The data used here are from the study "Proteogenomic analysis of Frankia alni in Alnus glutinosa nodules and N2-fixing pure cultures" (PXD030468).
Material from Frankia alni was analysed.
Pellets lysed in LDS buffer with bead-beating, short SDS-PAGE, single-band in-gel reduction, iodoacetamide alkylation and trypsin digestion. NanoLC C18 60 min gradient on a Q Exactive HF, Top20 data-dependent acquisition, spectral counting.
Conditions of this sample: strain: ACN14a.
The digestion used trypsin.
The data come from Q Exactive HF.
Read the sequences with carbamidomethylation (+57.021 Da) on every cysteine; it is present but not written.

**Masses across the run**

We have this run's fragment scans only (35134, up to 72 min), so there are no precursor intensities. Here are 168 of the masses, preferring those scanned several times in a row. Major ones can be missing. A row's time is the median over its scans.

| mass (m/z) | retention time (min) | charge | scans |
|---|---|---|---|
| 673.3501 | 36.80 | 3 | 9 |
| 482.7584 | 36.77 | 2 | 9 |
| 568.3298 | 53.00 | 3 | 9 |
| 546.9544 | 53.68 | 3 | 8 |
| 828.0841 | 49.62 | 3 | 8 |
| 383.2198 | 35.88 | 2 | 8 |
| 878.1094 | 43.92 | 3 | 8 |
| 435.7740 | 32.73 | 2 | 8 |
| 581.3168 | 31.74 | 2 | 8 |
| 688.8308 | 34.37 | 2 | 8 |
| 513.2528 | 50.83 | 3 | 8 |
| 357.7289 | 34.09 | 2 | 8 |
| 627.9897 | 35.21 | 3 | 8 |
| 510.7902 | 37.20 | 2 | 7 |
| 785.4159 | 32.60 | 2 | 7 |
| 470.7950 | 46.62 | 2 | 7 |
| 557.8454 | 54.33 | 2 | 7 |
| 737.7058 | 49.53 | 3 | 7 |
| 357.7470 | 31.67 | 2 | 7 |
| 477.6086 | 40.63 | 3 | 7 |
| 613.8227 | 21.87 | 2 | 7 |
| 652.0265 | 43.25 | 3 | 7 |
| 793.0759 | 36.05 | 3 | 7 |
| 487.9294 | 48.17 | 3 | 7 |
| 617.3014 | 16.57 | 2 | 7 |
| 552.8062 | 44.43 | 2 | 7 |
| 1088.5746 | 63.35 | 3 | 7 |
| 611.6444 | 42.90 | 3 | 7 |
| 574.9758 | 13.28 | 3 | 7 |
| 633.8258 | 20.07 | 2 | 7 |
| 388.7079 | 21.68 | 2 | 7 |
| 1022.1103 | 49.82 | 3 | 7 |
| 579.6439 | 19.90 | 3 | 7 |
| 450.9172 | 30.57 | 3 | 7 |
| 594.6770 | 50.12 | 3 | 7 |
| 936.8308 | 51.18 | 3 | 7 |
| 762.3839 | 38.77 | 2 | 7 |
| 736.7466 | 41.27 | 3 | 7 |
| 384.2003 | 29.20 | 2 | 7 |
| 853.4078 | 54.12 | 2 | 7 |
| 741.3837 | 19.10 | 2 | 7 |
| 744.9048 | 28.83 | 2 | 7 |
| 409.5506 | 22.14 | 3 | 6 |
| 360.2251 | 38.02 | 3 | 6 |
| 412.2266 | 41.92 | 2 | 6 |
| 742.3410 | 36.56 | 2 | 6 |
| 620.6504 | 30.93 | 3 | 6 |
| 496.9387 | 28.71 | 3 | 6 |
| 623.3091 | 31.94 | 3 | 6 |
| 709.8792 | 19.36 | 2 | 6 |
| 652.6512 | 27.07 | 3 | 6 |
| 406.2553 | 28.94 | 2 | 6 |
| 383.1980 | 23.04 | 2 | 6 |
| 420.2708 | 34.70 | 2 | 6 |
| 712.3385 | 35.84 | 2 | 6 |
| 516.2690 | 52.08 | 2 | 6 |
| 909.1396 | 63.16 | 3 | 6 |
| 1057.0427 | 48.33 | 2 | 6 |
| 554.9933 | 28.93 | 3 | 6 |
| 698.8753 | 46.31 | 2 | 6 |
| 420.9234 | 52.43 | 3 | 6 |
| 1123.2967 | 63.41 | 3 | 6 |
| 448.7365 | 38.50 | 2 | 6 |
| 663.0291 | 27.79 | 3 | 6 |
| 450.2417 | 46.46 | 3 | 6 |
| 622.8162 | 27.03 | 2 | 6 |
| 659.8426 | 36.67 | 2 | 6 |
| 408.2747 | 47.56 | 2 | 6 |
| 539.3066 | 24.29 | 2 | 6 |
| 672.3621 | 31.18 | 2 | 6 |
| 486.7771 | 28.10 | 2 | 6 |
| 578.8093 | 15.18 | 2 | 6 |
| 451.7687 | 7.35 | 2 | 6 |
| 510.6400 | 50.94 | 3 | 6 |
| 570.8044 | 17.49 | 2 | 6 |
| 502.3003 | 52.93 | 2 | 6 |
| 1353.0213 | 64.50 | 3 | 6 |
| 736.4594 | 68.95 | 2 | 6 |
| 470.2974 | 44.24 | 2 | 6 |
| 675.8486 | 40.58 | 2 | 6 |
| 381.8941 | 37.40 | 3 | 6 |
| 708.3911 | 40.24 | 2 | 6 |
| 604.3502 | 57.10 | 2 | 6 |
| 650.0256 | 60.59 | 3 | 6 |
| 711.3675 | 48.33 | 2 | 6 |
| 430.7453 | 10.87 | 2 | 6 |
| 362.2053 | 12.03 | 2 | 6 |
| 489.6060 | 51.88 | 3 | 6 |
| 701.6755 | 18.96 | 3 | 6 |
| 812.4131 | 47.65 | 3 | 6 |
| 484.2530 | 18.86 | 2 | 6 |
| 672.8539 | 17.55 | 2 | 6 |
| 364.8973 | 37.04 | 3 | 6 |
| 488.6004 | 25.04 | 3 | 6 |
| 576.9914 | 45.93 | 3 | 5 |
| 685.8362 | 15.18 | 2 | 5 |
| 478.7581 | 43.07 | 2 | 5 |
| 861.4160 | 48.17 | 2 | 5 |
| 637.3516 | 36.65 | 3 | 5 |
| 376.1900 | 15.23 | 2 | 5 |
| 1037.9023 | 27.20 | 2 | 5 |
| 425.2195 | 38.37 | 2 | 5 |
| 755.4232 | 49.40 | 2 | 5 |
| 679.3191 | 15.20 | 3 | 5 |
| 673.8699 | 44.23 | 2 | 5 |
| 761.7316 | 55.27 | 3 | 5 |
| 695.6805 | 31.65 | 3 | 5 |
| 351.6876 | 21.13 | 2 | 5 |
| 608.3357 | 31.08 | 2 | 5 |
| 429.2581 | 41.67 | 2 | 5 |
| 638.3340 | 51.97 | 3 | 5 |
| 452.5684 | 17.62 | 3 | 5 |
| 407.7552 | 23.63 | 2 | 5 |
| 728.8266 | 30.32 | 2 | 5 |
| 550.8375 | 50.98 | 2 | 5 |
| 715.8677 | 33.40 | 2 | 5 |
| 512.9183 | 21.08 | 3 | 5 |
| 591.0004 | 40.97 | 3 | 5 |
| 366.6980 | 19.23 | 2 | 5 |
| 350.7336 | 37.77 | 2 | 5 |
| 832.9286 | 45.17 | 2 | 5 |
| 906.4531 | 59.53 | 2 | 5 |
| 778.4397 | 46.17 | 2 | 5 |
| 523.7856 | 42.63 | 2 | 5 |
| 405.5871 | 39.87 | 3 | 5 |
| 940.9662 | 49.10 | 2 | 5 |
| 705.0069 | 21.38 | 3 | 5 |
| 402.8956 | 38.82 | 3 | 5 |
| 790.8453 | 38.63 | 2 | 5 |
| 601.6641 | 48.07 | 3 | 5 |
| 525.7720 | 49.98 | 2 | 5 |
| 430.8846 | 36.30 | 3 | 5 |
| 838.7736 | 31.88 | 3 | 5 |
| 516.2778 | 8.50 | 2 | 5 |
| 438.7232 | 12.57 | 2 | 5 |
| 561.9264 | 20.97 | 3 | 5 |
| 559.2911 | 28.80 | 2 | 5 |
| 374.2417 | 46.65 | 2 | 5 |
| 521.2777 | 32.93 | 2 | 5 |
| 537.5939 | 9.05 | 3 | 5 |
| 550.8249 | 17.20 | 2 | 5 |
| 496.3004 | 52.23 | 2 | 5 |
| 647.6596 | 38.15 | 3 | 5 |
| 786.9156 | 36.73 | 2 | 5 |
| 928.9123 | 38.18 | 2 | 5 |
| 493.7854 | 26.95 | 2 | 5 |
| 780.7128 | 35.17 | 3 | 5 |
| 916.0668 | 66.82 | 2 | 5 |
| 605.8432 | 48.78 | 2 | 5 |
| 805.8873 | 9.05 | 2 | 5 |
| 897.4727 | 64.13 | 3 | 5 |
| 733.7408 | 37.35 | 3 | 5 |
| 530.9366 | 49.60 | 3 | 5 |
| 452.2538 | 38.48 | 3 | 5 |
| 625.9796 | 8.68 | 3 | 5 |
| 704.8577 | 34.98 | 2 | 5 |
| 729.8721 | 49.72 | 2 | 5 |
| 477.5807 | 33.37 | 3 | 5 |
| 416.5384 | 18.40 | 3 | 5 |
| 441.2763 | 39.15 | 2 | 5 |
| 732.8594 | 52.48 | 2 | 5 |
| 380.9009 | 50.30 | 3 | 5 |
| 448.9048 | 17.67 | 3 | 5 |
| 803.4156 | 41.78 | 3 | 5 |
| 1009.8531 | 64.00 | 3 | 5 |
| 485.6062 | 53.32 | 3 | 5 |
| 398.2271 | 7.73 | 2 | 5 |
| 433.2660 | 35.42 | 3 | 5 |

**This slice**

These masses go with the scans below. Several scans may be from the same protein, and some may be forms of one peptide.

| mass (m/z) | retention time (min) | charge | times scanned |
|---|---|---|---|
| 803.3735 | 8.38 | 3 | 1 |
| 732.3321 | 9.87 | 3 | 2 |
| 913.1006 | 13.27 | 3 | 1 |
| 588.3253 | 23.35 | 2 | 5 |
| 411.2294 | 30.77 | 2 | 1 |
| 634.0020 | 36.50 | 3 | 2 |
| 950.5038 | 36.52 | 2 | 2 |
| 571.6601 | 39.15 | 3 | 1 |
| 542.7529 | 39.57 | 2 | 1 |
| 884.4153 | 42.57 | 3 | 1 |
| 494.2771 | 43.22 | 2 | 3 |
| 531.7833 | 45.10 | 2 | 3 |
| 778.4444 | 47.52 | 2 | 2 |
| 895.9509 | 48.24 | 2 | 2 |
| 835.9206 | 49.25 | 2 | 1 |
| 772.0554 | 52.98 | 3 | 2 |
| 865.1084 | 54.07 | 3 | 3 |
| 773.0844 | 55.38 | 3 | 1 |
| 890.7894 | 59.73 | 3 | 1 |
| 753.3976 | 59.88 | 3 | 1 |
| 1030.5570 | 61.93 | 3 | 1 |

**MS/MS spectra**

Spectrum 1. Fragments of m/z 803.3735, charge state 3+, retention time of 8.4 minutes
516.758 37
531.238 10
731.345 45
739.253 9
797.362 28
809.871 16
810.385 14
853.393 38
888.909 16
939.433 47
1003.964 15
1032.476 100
Fragment matches: {"y10++": 516.758, "b5": 531.238, "y23+++": 731.345, "precursor-H2O+++": 797.362, "y17++": 809.871, "y18++": 853.393, "y19++": 888.909, "y20++": 939.433, "y21++": 1003.964, "y22++": 1032.476}
Call: TDKGETASGASAQGDAGSAQTERGR, highly likely, 90%

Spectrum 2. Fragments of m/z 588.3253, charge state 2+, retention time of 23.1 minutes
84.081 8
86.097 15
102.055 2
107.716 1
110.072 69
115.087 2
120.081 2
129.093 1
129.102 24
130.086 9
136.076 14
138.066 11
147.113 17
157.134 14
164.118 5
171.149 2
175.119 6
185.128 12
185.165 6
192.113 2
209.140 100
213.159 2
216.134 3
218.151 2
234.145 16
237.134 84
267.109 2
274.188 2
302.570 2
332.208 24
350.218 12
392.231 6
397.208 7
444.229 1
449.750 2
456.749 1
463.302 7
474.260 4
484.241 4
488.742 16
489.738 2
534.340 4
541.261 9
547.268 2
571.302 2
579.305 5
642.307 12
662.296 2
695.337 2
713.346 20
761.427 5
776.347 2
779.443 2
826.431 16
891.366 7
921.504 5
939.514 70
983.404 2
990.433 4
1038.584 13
Fragment matches: {"Imm-K-NH3": 84.081, "Imm-L/I": 86.097, "Imm-H": 110.072, "y1-H2O": 129.102, "y1-NH3": 130.086, "Imm-Y": 136.076, "y1": 147.113, "int(VL-CO)": 185.165, "a2": 209.140, "int(VL)": 213.159, "y2-H2O": 216.134, "y2": 234.145, "b2": 237.134, "b3-H2O": 332.208, "b3": 350.218, "y3": 397.208, "b4": 463.302, "y4": 484.241, "b5": 534.340, "y5": 541.261, "y6": 642.307, "y7-H2O": 695.337, "y7": 713.346, "b8-H2O": 761.427, "b8": 779.443, "y8": 826.431, "y9-H2O": 921.504, "y9": 939.514, "y10": 1038.584}
Call: HVLLATGSYSK, almost certain, 99%
Apparently also in the isolation window: ALVDNDGDVEK (2+, m/z 587.78): b2 185.128, y5 547.268, y6 662.296, y7 776.347, y8 891.366, y9 990.433

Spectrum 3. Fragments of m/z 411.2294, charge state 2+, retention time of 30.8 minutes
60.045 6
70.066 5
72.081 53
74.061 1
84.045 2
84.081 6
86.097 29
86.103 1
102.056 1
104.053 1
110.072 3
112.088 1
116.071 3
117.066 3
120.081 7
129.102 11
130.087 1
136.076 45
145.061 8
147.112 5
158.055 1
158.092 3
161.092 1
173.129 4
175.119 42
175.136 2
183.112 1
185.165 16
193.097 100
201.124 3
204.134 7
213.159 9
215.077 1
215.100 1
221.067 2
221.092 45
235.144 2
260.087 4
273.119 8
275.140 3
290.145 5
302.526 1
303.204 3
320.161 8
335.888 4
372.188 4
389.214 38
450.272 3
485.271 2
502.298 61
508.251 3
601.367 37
Fragment matches: {"Imm-V": 72.081, "Imm-L/I": 86.097, "Imm-R-NH3": 112.088, "Imm-Y": 136.076, "y1-NH3": 158.092, "y1": 175.119, "int(VL-CO)": 185.165, "a2": 193.097, "int(VL)": 213.159, "b2": 221.092, "y2-NH3": 273.119, "y2": 290.145, "b3": 320.161, "y3-NH3": 372.188, "y3": 389.214, "y4-NH3": 485.271, "y4": 502.298, "y5": 601.367}
Call: GYVLVDR, almost certain, 98%

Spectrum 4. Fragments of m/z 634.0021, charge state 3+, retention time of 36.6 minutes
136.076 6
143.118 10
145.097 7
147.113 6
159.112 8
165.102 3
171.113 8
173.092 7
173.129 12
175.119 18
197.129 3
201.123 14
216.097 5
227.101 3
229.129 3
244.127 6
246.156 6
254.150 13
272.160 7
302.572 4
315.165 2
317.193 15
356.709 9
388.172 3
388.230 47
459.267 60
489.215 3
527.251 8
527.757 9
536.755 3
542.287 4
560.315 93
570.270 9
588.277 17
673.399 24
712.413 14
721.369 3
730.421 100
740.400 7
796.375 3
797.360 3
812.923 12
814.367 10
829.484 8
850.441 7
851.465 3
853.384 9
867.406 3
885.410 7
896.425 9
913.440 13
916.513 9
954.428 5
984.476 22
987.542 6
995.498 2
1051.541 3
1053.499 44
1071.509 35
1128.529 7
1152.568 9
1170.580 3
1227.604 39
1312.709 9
Fragment matches: {"Imm-Y": 136.076, "int(VA-CO)": 143.118, "int(TA-CO)": 145.097, "int(VA)": 171.113, "int(TA)": 173.092, "a2": 173.129, "y1": 175.119, "b2": 201.123, "int(PE)": 227.101, "y2-NH3": 229.129, "int(SVG)": 244.127, "y2": 246.156, "int(GLT-H2O)": 254.150, "int(GLT)": 272.160, "int(ASVG)": 315.165, "y3": 317.193, "y8-H2O++": 356.709, "y4": 388.230, "y5": 459.267, "b10-H2O++": 527.251, "b10-H2O++ 13C": 527.757, "y6": 560.315, "b5-H2O": 570.270, "b5": 588.277, "y7": 673.399, "y8-H2O": 712.413, "b14++": 721.369, "y8": 730.421, "b7": 814.367, "y9": 829.484, "y17++": 850.441, "b8": 913.440, "y10": 916.513, "b9": 984.476, "b10-H2O": 1053.499, "b10": 1071.509, "b11-H2O": 1152.568, "b11": 1170.580, "b12": 1227.604, "y14": 1312.709}
Call: VTYSHPEVASVGLTAAAAR, almost certain, 99%

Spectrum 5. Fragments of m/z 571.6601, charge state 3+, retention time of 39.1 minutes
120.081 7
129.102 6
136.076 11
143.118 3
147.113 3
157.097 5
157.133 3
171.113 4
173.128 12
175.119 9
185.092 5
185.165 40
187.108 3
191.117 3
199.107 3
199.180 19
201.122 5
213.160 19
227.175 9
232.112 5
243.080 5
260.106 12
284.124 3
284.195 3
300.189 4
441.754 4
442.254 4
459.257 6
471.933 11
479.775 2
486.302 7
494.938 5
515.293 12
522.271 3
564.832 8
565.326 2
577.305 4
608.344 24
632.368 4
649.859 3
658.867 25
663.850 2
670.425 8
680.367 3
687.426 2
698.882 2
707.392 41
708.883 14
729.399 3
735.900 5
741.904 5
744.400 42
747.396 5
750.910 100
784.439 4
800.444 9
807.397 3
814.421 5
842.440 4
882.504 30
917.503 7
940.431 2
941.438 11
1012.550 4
Fragment matches: {"int(VG-CO)": 129.102, "int(VA-CO)": 143.118, "int(VG)": 157.097, "int(VA)": 171.113, "int(IS-CO)": 173.128, "y1": 175.119, "int(SP)": 185.092, "a2": 185.165, "int(VS)": 187.108, "int(PT)": 199.107, "int(IS)": 201.122, "b2": 213.160, "b3": 300.189, "y14+++": 471.933, "y9++": 479.775, "y10++": 515.293, "y11++": 564.832, "y12++": 608.344, "y13-H2O++": 649.859, "y13++": 658.867, "y6": 687.426, "y14-NH3++": 698.882, "y14++": 707.392, "y15-H2O++": 741.904, "y15++": 750.910, "y7-H2O": 784.439, "y16++": 800.444, "y8-NH3": 842.440, "y10-NH3": 1012.550}
Call: LVSPTSVAVGDRVISGR, almost certain, 99%

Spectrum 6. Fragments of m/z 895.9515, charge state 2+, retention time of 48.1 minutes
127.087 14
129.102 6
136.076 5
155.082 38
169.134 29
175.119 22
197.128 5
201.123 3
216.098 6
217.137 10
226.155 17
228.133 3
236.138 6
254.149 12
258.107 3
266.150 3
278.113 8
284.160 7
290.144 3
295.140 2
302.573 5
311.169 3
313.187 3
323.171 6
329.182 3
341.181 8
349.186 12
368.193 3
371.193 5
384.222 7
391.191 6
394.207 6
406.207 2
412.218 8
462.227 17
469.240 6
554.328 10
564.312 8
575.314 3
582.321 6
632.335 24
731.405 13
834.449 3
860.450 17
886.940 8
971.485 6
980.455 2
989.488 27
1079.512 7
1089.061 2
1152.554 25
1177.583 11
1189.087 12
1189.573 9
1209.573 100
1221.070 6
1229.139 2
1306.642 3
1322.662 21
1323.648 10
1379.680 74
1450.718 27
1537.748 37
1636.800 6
Fragment matches: {"a2": 127.087, "Imm-Y": 136.076, "b2": 155.082, "int(PV-CO)": 169.134, "y1": 175.119, "int(PV)": 197.128, "int(SAG)": 216.098, "a3": 226.155, "int(GLG)": 228.133, "b3-H2O": 236.138, "b3": 254.149, "int(PVS-H2O)": 266.150, "int(PVS)": 284.160, "y2": 290.144, "a4": 313.187, "b4-H2O": 323.171, "int(SAGL)": 329.182, "b4": 341.181, "a5": 384.222, "y3": 391.191, "b5-H2O": 394.207, "b5": 412.218, "y4": 462.227, "b6": 469.240, "a7": 554.328, "b7-H2O": 564.312, "y5": 575.314, "b7": 582.321, "y6": 632.335, "y7": 731.405, "y8": 860.450, "precursor-H2O++": 886.940, "y9-H2O": 971.485, "y9": 989.488, "y10": 1152.554, "y11": 1209.573, "y12": 1322.662, "y13": 1379.680, "y14": 1450.718, "y15": 1537.748, "y16": 1636.800}
Call: GPVSAGLGYEEVGIATDR, almost certain, 99%

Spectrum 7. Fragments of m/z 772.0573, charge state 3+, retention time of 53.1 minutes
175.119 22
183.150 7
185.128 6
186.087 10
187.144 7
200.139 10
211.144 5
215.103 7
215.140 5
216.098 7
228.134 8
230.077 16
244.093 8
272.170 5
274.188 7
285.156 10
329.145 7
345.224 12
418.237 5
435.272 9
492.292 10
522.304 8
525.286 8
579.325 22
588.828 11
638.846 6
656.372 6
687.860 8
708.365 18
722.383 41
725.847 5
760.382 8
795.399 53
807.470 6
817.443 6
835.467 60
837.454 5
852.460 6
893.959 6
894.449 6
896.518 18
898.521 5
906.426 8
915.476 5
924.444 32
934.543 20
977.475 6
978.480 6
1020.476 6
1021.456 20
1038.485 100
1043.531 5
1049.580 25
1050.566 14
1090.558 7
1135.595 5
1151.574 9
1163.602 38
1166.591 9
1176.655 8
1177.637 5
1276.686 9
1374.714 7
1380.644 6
Fragment matches: {"y1": 175.119, "b2": 185.128, "int(NI-CO)": 200.139, "int(VD)": 215.103, "int(NE-CO)": 216.098, "int(NI)": 228.134, "int(DN)": 230.077, "int(NE)": 244.093, "int(VDN)": 329.145, "y3": 345.224, "b8++": 418.237, "b4": 435.272, "y4": 492.292, "b5": 522.304, "b10++": 525.286, "y5": 579.325, "b12++": 638.846, "y6": 708.365, "b7": 722.383, "b14++": 760.382, "y7": 795.399, "a8": 807.470, "b8": 835.467, "y8-H2O": 906.426, "y8": 924.444, "b9": 934.543, "y9-H2O": 1020.476, "y9-NH3": 1021.456, "y9": 1038.485, "y10": 1151.574, "b11": 1163.602, "b12": 1276.686, "y12": 1380.644}
Call: ALLHSAEIVDNINESESFGIR, almost certain, 99%

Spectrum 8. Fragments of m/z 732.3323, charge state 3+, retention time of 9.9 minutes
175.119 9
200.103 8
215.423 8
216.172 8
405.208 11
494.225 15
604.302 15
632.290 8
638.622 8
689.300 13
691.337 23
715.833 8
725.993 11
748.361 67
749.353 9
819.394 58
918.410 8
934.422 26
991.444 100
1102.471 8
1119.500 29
Fragment matches: {"y1": 175.119, "int(AQ)": 200.103, "y3": 405.208, "b11-H2O++": 494.225, "y5": 604.302, "b6": 632.290, "y6": 691.337, "y7": 748.361, "y8": 819.394, "b10": 918.410, "y9": 934.422, "y10": 991.444, "y11-NH3": 1102.471, "y11": 1119.500}
Call: TDKGETASGASAQGDAGSAQTER, almost certain, 99%

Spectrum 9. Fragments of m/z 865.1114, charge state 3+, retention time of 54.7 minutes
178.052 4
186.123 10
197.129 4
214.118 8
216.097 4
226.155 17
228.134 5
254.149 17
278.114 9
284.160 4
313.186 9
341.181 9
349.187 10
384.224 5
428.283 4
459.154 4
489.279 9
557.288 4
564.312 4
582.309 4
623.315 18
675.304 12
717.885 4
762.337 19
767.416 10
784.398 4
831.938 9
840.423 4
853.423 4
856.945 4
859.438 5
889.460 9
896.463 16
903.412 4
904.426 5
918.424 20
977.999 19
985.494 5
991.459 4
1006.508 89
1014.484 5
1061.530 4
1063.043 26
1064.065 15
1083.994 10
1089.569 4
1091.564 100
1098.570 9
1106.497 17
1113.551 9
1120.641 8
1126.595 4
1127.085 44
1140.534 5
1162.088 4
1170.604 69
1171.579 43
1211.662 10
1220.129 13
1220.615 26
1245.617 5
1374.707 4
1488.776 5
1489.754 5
Fragment matches: {"int(PV)": 197.129, "int(SAG)": 216.097, "a3": 226.155, "int(GLG)": 228.134, "b3": 254.149, "int(PVS)": 284.160, "a4": 313.186, "b4": 341.181, "y8++": 489.279, "b7-H2O": 564.312, "y13++": 717.885, "y14++": 767.416, "b9-H2O": 784.398, "y15++": 831.938, "precursor-NH3+++": 859.438, "y16++": 896.463, "y17++": 977.999, "y18++": 1006.508, "y19++": 1063.043, "y20++": 1091.564, "y21++": 1127.085, "y22-NH3++": 1162.088, "y22++": 1170.604, "y23++": 1220.129}
Call: GPVSAGLGYEEVGIATDRGYVLVDR, almost certain, 99%

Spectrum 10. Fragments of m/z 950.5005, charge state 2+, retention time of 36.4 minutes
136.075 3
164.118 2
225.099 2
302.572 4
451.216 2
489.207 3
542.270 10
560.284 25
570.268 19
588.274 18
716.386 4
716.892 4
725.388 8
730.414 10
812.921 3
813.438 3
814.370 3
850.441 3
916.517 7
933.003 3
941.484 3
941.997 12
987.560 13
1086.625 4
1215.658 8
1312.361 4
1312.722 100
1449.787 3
The same neutral mass as scan 4, in a different charge state and at about the same time. Recurring here: scan 4's b5, b7, y8, y10, y14 and y17++.
Fragment matches: {"Imm-Y": 136.075, "int(SH)": 225.099, "b4": 451.216, "int(TYSH)": 489.207, "a5": 560.284, "b5-H2O": 570.268, "b5": 588.274, "y15-H2O++": 716.386, "y15-NH3++": 716.892, "y15++": 725.388, "y8": 730.414, "b7": 814.370, "y17++": 850.441, "y10": 916.517, "precursor-H2O++": 941.484, "precursor-NH3++": 941.997, "y11": 987.560, "y12": 1086.625, "y13": 1215.658, "y14": 1312.722, "y15": 1449.787}
Call: VTYSHPEVASVGLTAAAAR, highly likely, 90%

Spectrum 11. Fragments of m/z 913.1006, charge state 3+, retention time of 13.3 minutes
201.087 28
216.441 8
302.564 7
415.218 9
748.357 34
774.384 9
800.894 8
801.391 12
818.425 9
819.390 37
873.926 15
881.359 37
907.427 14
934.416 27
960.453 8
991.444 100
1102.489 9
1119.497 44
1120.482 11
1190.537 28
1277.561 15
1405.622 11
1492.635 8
Compared with scan 8, this peptide measures about 542.30 Da heavier. Recurring here: that scan's y7, y8, y9, y10 and y11.
Fragment matches: {"b2": 201.087, "b4": 415.218, "y7": 748.357, "b16++": 774.384, "b17-H2O++": 800.894, "y8-H2O": 801.391, "y8": 819.390, "b18++": 873.926, "precursor-NH3+++": 907.427, "y9": 934.416, "y10": 991.444, "y11": 1119.497, "y12": 1190.537, "y13": 1277.561, "y15": 1405.622}
Call: AELTKTDKGETASGASAQGDAGSAQTER, highly likely, 90%

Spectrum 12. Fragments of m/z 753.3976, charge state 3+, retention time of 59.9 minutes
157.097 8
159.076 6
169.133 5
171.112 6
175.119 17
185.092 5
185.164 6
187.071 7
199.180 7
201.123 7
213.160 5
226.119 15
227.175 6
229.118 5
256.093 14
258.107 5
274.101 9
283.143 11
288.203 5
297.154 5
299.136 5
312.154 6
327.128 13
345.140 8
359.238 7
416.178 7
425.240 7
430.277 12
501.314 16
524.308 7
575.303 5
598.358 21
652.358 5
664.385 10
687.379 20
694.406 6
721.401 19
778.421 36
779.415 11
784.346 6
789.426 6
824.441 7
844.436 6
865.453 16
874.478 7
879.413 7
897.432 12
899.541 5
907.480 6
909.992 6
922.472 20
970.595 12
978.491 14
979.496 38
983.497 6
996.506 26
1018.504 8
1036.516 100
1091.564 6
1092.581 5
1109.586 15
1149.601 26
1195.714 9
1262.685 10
Fragment matches: {"a2": 159.076, "int(LG)": 171.112, "y1": 175.119, "int(LV-CO)": 185.164, "b2": 187.071, "int(IL-CO)": 199.180, "int(DL-CO)": 201.123, "int(LV)": 213.160, "int(AGP)": 226.119, "int(IL)": 227.175, "int(DL)": 229.118, "b3-H2O": 256.093, "b3": 274.101, "y2": 288.203, "int(AAGP)": 297.154, "int(PVD)": 312.154, "b4-H2O": 327.128, "b4": 345.140, "y3": 359.238, "b5": 416.178, "int(PVDL)": 425.240, "y4": 430.277, "y5": 501.314, "int(PVDLV)": 524.308, "y13++": 575.303, "y7": 721.401, "y8": 778.421, "b9": 784.346, "y9": 865.453, "b10-H2O": 879.413, "b10": 897.432, "y10": 922.472, "b11-H2O": 978.491, "y11": 979.496, "b11": 996.506, "y12-H2O": 1018.504, "y12": 1036.516, "b12-H2O": 1091.564, "b12": 1109.586, "y13": 1149.601, "y14": 1262.685}
Call: ADSAAGPVDLVILGGGSGGYAAALR, almost certain, 99%

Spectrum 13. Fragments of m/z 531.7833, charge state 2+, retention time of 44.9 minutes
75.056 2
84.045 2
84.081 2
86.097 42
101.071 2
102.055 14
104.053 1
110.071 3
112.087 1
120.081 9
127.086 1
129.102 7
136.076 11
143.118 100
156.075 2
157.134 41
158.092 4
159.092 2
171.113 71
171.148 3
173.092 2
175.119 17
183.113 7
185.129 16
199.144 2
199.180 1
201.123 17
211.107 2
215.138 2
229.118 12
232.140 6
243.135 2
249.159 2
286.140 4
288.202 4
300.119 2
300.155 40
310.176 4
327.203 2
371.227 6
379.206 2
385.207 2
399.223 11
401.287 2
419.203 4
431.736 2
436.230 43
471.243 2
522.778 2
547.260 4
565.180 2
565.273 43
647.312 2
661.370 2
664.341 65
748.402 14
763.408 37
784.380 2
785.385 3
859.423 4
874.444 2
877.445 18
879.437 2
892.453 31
Fragment matches: {"Imm-E-H2O": 84.045, "Imm-L/I": 86.097, "Imm-E": 102.055, "Imm-R-NH3": 112.087, "Imm-F": 120.081, "a2": 143.118, "y1-NH3": 158.092, "b2": 171.113, "int(VV-CO)": 171.148, "y1": 175.119, "int(VV)": 199.144, "int(EV-CO)": 201.123, "int(EV-H2O)": 211.107, "int(IE-CO)": 215.138, "int(EV)": 229.118, "y2": 232.140, "int(IE)": 243.135, "int(VEG)": 286.140, "b3": 300.155, "a4": 371.227, "y3": 379.206, "int(VVEG)": 385.207, "b4": 399.223, "y4-NH3": 419.203, "y4": 436.230, "precursor-H2O++": 522.778, "y5-H2O": 547.260, "y5": 565.273, "y6-NH3": 647.312, "y6": 664.341, "y7": 763.408, "y8-H2O": 874.444, "y8": 892.453}
Call: GIEVVEGFGR, almost certain, 99%

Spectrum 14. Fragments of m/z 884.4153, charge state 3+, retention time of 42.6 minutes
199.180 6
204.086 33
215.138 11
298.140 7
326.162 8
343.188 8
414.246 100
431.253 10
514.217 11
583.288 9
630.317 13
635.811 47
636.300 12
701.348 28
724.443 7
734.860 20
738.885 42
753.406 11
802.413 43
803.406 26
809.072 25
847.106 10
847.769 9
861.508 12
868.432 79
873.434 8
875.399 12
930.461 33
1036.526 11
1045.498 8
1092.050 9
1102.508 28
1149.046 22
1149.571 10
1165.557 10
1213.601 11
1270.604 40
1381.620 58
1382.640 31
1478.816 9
Fragment matches: {"int(PAE)": 298.140, "b2-NH3": 326.162, "b2": 343.188, "y4": 414.246, "int(PAETD)": 514.217, "b10++": 583.288, "y6": 630.317, "y14++": 635.811, "y7": 701.348, "b6": 753.406, "y8": 802.413, "b7": 868.432, "y9": 873.434, "y10": 930.461, "b9": 1036.526, "y11": 1045.498, "y12": 1102.508, "b10": 1165.557, "y14": 1270.604, "b12": 1381.620}
Call: WRPELADPAETDPAGDGATATDPAAR, almost certain, 99%

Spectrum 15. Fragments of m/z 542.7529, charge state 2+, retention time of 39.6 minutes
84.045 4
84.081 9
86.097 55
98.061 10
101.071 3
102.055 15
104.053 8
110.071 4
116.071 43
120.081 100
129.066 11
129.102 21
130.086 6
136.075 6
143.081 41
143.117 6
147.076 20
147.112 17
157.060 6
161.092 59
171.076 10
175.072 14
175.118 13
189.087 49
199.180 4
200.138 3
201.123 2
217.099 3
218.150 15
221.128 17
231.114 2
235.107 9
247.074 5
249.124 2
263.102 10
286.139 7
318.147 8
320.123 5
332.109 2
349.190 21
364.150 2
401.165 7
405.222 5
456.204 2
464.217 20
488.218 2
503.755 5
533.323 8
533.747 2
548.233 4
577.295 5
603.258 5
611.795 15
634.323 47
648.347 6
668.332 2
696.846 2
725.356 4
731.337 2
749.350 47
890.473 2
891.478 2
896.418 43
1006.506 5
Fragment matches: {"Imm-K-NH3": 84.081, "Imm-L/I": 86.097, "Imm-M": 104.053, "Imm-F": 120.081, "y1-H2O": 129.102, "y1-NH3": 130.086, "y1": 147.112, "a2": 161.092, "b2-H2O": 171.076, "b2": 189.087, "y2-H2O": 200.138, "y2-NH3": 201.123, "y2": 218.150, "int(TF-CO)": 221.128, "int(TF-H2O)": 231.114, "int(FD-CO)": 235.107, "int(DM)": 247.074, "int(TF)": 249.124, "int(FD)": 263.102, "int(DGI)": 286.139, "b3-H2O": 318.147, "int(FDG)": 320.123, "y3": 349.190, "int(TFD)": 364.150, "int(DGID)": 401.165, "y4": 464.217, "precursor-H2O++": 533.747, "y5": 577.295, "y6": 634.323, "y7-H2O": 731.337, "y7": 749.350, "y8": 896.418}
Call: STFDGIDMAK, almost certain, 99%

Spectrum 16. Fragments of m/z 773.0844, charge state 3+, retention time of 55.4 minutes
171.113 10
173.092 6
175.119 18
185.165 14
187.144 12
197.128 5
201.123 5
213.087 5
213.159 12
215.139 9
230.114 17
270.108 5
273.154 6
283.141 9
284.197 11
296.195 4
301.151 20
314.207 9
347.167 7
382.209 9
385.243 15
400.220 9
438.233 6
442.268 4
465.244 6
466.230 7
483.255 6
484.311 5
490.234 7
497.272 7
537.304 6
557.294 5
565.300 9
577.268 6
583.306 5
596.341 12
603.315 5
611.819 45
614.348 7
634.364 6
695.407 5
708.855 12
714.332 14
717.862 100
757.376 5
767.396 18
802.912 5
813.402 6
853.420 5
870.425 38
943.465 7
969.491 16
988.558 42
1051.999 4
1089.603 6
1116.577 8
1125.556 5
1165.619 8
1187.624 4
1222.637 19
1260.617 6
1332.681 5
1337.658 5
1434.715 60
Fragment matches: {"int(AV)": 171.113, "b2": 173.092, "y1": 175.119, "int(LV-CO)": 185.165, "int(TL-CO)": 187.144, "int(VP)": 197.128, "int(VT)": 201.123, "int(PD)": 213.087, "int(LV)": 213.159, "int(TL)": 215.139, "b3": 230.114, "int(PDG)": 270.108, "a4": 273.154, "b4-H2O": 283.141, "int(LVA)": 284.197, "int(PVV)": 296.195, "b4": 301.151, "int(VTL)": 314.207, "y3": 347.167, "b5-H2O": 382.209, "int(AVTL)": 385.243, "b5": 400.220, "int(PDGPV)": 466.230, "b6-H2O": 483.255, "int(PDGPVV)": 565.300, "y5": 577.268, "y11++": 583.306, "b7-H2O": 596.341, "y12-NH3++": 603.315, "y12++": 611.819, "b7": 614.348, "b8-H2O": 695.407, "y14-H2O++": 708.855, "y6": 714.332, "y14++": 717.862, "y15++": 767.396, "y16++": 802.912, "y7": 813.402, "y8": 870.425, "y9": 969.491, "y11": 1165.619, "y12": 1222.637, "y13": 1337.658, "y14": 1434.715}
Call: TAGAVTLVAVPDGPVVGVHMVGDR, almost certain, 99%

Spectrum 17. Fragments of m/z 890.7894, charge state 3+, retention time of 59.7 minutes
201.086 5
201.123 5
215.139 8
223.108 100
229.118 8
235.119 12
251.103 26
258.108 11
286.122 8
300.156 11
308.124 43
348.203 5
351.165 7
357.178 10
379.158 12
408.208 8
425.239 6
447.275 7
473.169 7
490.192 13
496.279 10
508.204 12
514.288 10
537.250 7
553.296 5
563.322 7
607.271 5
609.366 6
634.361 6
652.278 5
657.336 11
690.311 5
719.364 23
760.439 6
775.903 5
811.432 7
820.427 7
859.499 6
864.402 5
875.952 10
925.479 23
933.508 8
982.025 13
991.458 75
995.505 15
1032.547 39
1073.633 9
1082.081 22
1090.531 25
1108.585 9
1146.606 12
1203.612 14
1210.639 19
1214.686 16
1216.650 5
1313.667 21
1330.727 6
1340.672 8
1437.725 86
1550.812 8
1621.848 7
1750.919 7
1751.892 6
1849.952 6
Fragment matches: {"int(AE)": 201.086, "int(VT)": 201.123, "int(TI)": 215.139, "a2": 223.108, "int(EV)": 229.118, "int(PH)": 235.119, "b2": 251.103, "int(GAE)": 258.108, "int(AEV)": 300.156, "b3": 308.124, "int(LPH)": 348.203, "a4": 351.165, "int(GAEV)": 357.178, "b4": 379.158, "y4": 408.208, "int(PHLV)": 447.275, "b5-H2O": 490.192, "b5": 508.204, "y5": 537.250, "b6": 607.271, "y6": 652.278, "b7-H2O": 690.311, "y13++": 719.364, "y14++": 775.903, "y15++": 811.432, "y16++": 875.952, "y17++": 925.479, "y18++": 982.025, "y9": 991.458, "y19++": 1032.547, "y20++": 1082.081, "y10": 1090.531, "y21++": 1146.606, "y11": 1203.612, "y23++": 1210.639, "y12": 1340.672, "y13": 1437.725, "y14": 1550.812, "y15": 1621.848, "y17": 1849.952}
Call: SYGAEVTIVEALPHLVPLEDESSSK, almost certain, 99%

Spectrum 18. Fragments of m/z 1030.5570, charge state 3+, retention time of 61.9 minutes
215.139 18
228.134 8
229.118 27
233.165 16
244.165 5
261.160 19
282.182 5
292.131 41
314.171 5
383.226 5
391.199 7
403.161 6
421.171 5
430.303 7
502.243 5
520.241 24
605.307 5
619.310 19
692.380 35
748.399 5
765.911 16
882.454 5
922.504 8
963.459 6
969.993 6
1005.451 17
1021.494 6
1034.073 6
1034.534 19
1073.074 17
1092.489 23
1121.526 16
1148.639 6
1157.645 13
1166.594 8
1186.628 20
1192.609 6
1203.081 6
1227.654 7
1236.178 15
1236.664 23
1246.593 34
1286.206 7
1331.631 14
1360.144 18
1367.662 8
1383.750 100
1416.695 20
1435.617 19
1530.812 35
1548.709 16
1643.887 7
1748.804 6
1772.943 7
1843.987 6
Fragment matches: {"int(TL)": 215.139, "int(QV)": 228.134, "b2": 229.118, "int(LF-CO)": 233.165, "int(LF)": 261.160, "int(YQ)": 292.131, "int(LAE)": 314.171, "int(YQV)": 391.199, "int(EYQ-H2O)": 403.161, "int(EYQ)": 421.171, "y4": 430.303, "b4": 520.241, "b5": 619.310, "y14++": 692.380, "y15++": 765.911, "y18++": 922.504, "y21++": 1073.074, "y12": 1157.645, "y23++": 1186.628, "y24-NH3++": 1227.654, "y24++": 1236.178, "y14": 1383.750, "y15": 1530.812, "y16": 1643.887, "y17": 1772.943, "y18": 1843.987}
Call: VEYQVVNLSTLAELFPEGGEVAKADLVAK, highly likely, 90%

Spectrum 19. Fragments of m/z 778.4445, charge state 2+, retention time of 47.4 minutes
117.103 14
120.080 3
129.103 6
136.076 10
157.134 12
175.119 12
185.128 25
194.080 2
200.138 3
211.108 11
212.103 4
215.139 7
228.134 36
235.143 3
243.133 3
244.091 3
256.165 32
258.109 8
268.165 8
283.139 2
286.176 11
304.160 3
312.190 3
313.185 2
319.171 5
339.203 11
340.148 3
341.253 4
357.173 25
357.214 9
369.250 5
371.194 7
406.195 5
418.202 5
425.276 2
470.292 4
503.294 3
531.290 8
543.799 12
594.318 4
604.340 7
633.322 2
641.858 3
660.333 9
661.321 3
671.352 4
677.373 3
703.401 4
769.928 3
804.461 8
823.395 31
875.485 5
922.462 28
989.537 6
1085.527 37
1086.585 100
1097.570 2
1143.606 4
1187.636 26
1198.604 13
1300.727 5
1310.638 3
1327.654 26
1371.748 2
Fragment matches: none
Call: not identified

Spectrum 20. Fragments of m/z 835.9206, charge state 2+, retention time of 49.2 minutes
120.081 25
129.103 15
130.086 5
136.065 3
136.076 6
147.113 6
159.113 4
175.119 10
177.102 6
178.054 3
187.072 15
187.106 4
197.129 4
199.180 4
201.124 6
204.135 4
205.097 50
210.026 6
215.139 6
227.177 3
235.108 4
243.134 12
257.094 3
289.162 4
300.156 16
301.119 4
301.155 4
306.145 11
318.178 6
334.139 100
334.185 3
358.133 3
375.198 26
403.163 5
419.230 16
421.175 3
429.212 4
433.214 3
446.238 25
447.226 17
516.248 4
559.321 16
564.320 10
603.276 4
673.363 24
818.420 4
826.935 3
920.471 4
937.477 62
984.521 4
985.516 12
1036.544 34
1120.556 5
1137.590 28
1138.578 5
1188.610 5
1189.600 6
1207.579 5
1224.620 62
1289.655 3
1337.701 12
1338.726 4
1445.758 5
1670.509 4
Fragment matches: {"Imm-F": 120.081, "y1-H2O": 129.103, "y1-NH3": 130.086, "Imm-Y": 136.076, "y1": 147.113, "a2": 177.102, "int(GE)": 187.072, "y2-NH3": 187.106, "int(IS)": 201.124, "y2": 204.135, "b2": 205.097, "int(EI-CO)": 215.139, "int(EI)": 243.134, "int(GEI)": 300.156, "y3-NH3": 301.155, "a3": 306.145, "y3": 318.178, "b3": 334.139, "y4": 375.198, "a4": 419.230, "b4-H2O": 429.212, "y5": 446.238, "b4": 447.226, "b5-H2O": 516.248, "y6": 559.321, "y7": 673.363, "y9": 937.477, "y10": 1036.544, "y11-NH3": 1120.556, "y11": 1137.590, "y12": 1224.620, "y13": 1337.701}
Call: FGEISTVTYNLAGNGK, almost certain, 99%

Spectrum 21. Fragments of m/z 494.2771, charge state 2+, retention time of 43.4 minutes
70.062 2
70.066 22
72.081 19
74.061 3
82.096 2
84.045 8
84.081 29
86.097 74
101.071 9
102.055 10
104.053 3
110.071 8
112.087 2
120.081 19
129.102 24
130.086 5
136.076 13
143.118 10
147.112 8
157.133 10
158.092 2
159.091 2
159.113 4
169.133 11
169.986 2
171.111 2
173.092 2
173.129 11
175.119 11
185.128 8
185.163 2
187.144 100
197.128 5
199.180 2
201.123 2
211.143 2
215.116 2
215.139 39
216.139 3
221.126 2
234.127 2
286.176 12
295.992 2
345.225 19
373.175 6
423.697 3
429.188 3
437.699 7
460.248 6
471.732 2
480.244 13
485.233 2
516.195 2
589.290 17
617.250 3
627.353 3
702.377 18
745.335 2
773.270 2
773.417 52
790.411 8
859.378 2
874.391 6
Fragment matches: none
Call: unidentified

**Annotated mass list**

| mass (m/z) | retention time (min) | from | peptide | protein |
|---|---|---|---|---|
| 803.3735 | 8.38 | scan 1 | TDKGETASGASAQGDAGSAQTERGR | rplO |
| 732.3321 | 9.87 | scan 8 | TDKGETASGASAQGDAGSAQTER | rplO |
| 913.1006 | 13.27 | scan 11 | AELTKTDKGETASGASAQGDAGSAQTER | rplO |
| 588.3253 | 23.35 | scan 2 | HVLLATGSYSK | lpdA |
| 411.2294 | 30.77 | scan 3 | GYVLVDR | lpdA |
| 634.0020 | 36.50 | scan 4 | VTYSHPEVASVGLTAAAAR | lpdA |
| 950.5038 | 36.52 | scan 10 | VTYSHPEVASVGLTAAAAR | lpdA |
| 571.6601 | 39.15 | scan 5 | LVSPTSVAVGDRVISGR | lpdA |
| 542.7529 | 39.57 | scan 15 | STFDGIDMAK | lpdA |
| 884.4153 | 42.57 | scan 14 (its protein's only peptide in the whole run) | WRPELADPAETDPAGDGATATDPAAR | Methyltransferase (Q0RGB6) (rests on one peptide) |
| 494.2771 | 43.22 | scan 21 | not assigned | - |
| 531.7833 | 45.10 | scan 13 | GIEVVEGFGR | lpdA |
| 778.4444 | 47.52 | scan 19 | not assigned | - |
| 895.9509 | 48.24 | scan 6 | GPVSAGLGYEEVGIATDR | lpdA |
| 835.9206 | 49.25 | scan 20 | FGEISTVTYNLAGNGK | lpdA |
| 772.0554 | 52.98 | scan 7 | ALLHSAEIVDNINESESFGIR | lpdA |
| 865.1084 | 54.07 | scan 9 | GPVSAGLGYEEVGIATDRGYVLVDR | lpdA |
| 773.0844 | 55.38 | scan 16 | TAGAVTLVAVPDGPVVGVHMVGDR | lpdA |
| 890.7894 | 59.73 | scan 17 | SYGAEVTIVEALPHLVPLEDESSSK | lpdA |
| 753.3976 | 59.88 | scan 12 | ADSAAGPVDLVILGGGSGGYAAALR | lpdA |
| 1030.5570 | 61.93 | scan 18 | VEYQVVNLSTLAELFPEGGEVAKADLVAK | rplO |

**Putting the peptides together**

- Scans 1, 8, 11 and 18: 4 peptides of Large ribosomal subunit protein uL15 (rplO, Q0RRQ2). These scans cover residues 2-31 and 102-130 of its 176 residues.
- Scans 2, 3, 4, 5, 6, 7, 9, 10, 12, 13, 15, 16, 17 and 20: 13 peptides of Dihydrolipoyl dehydrogenase (lpdA, Q0RFF4). These scans cover residues 2-26, 56-86, 110-147, 193-217, 268-292, 344-362, 365-380 and 386-409 of its 460 residues.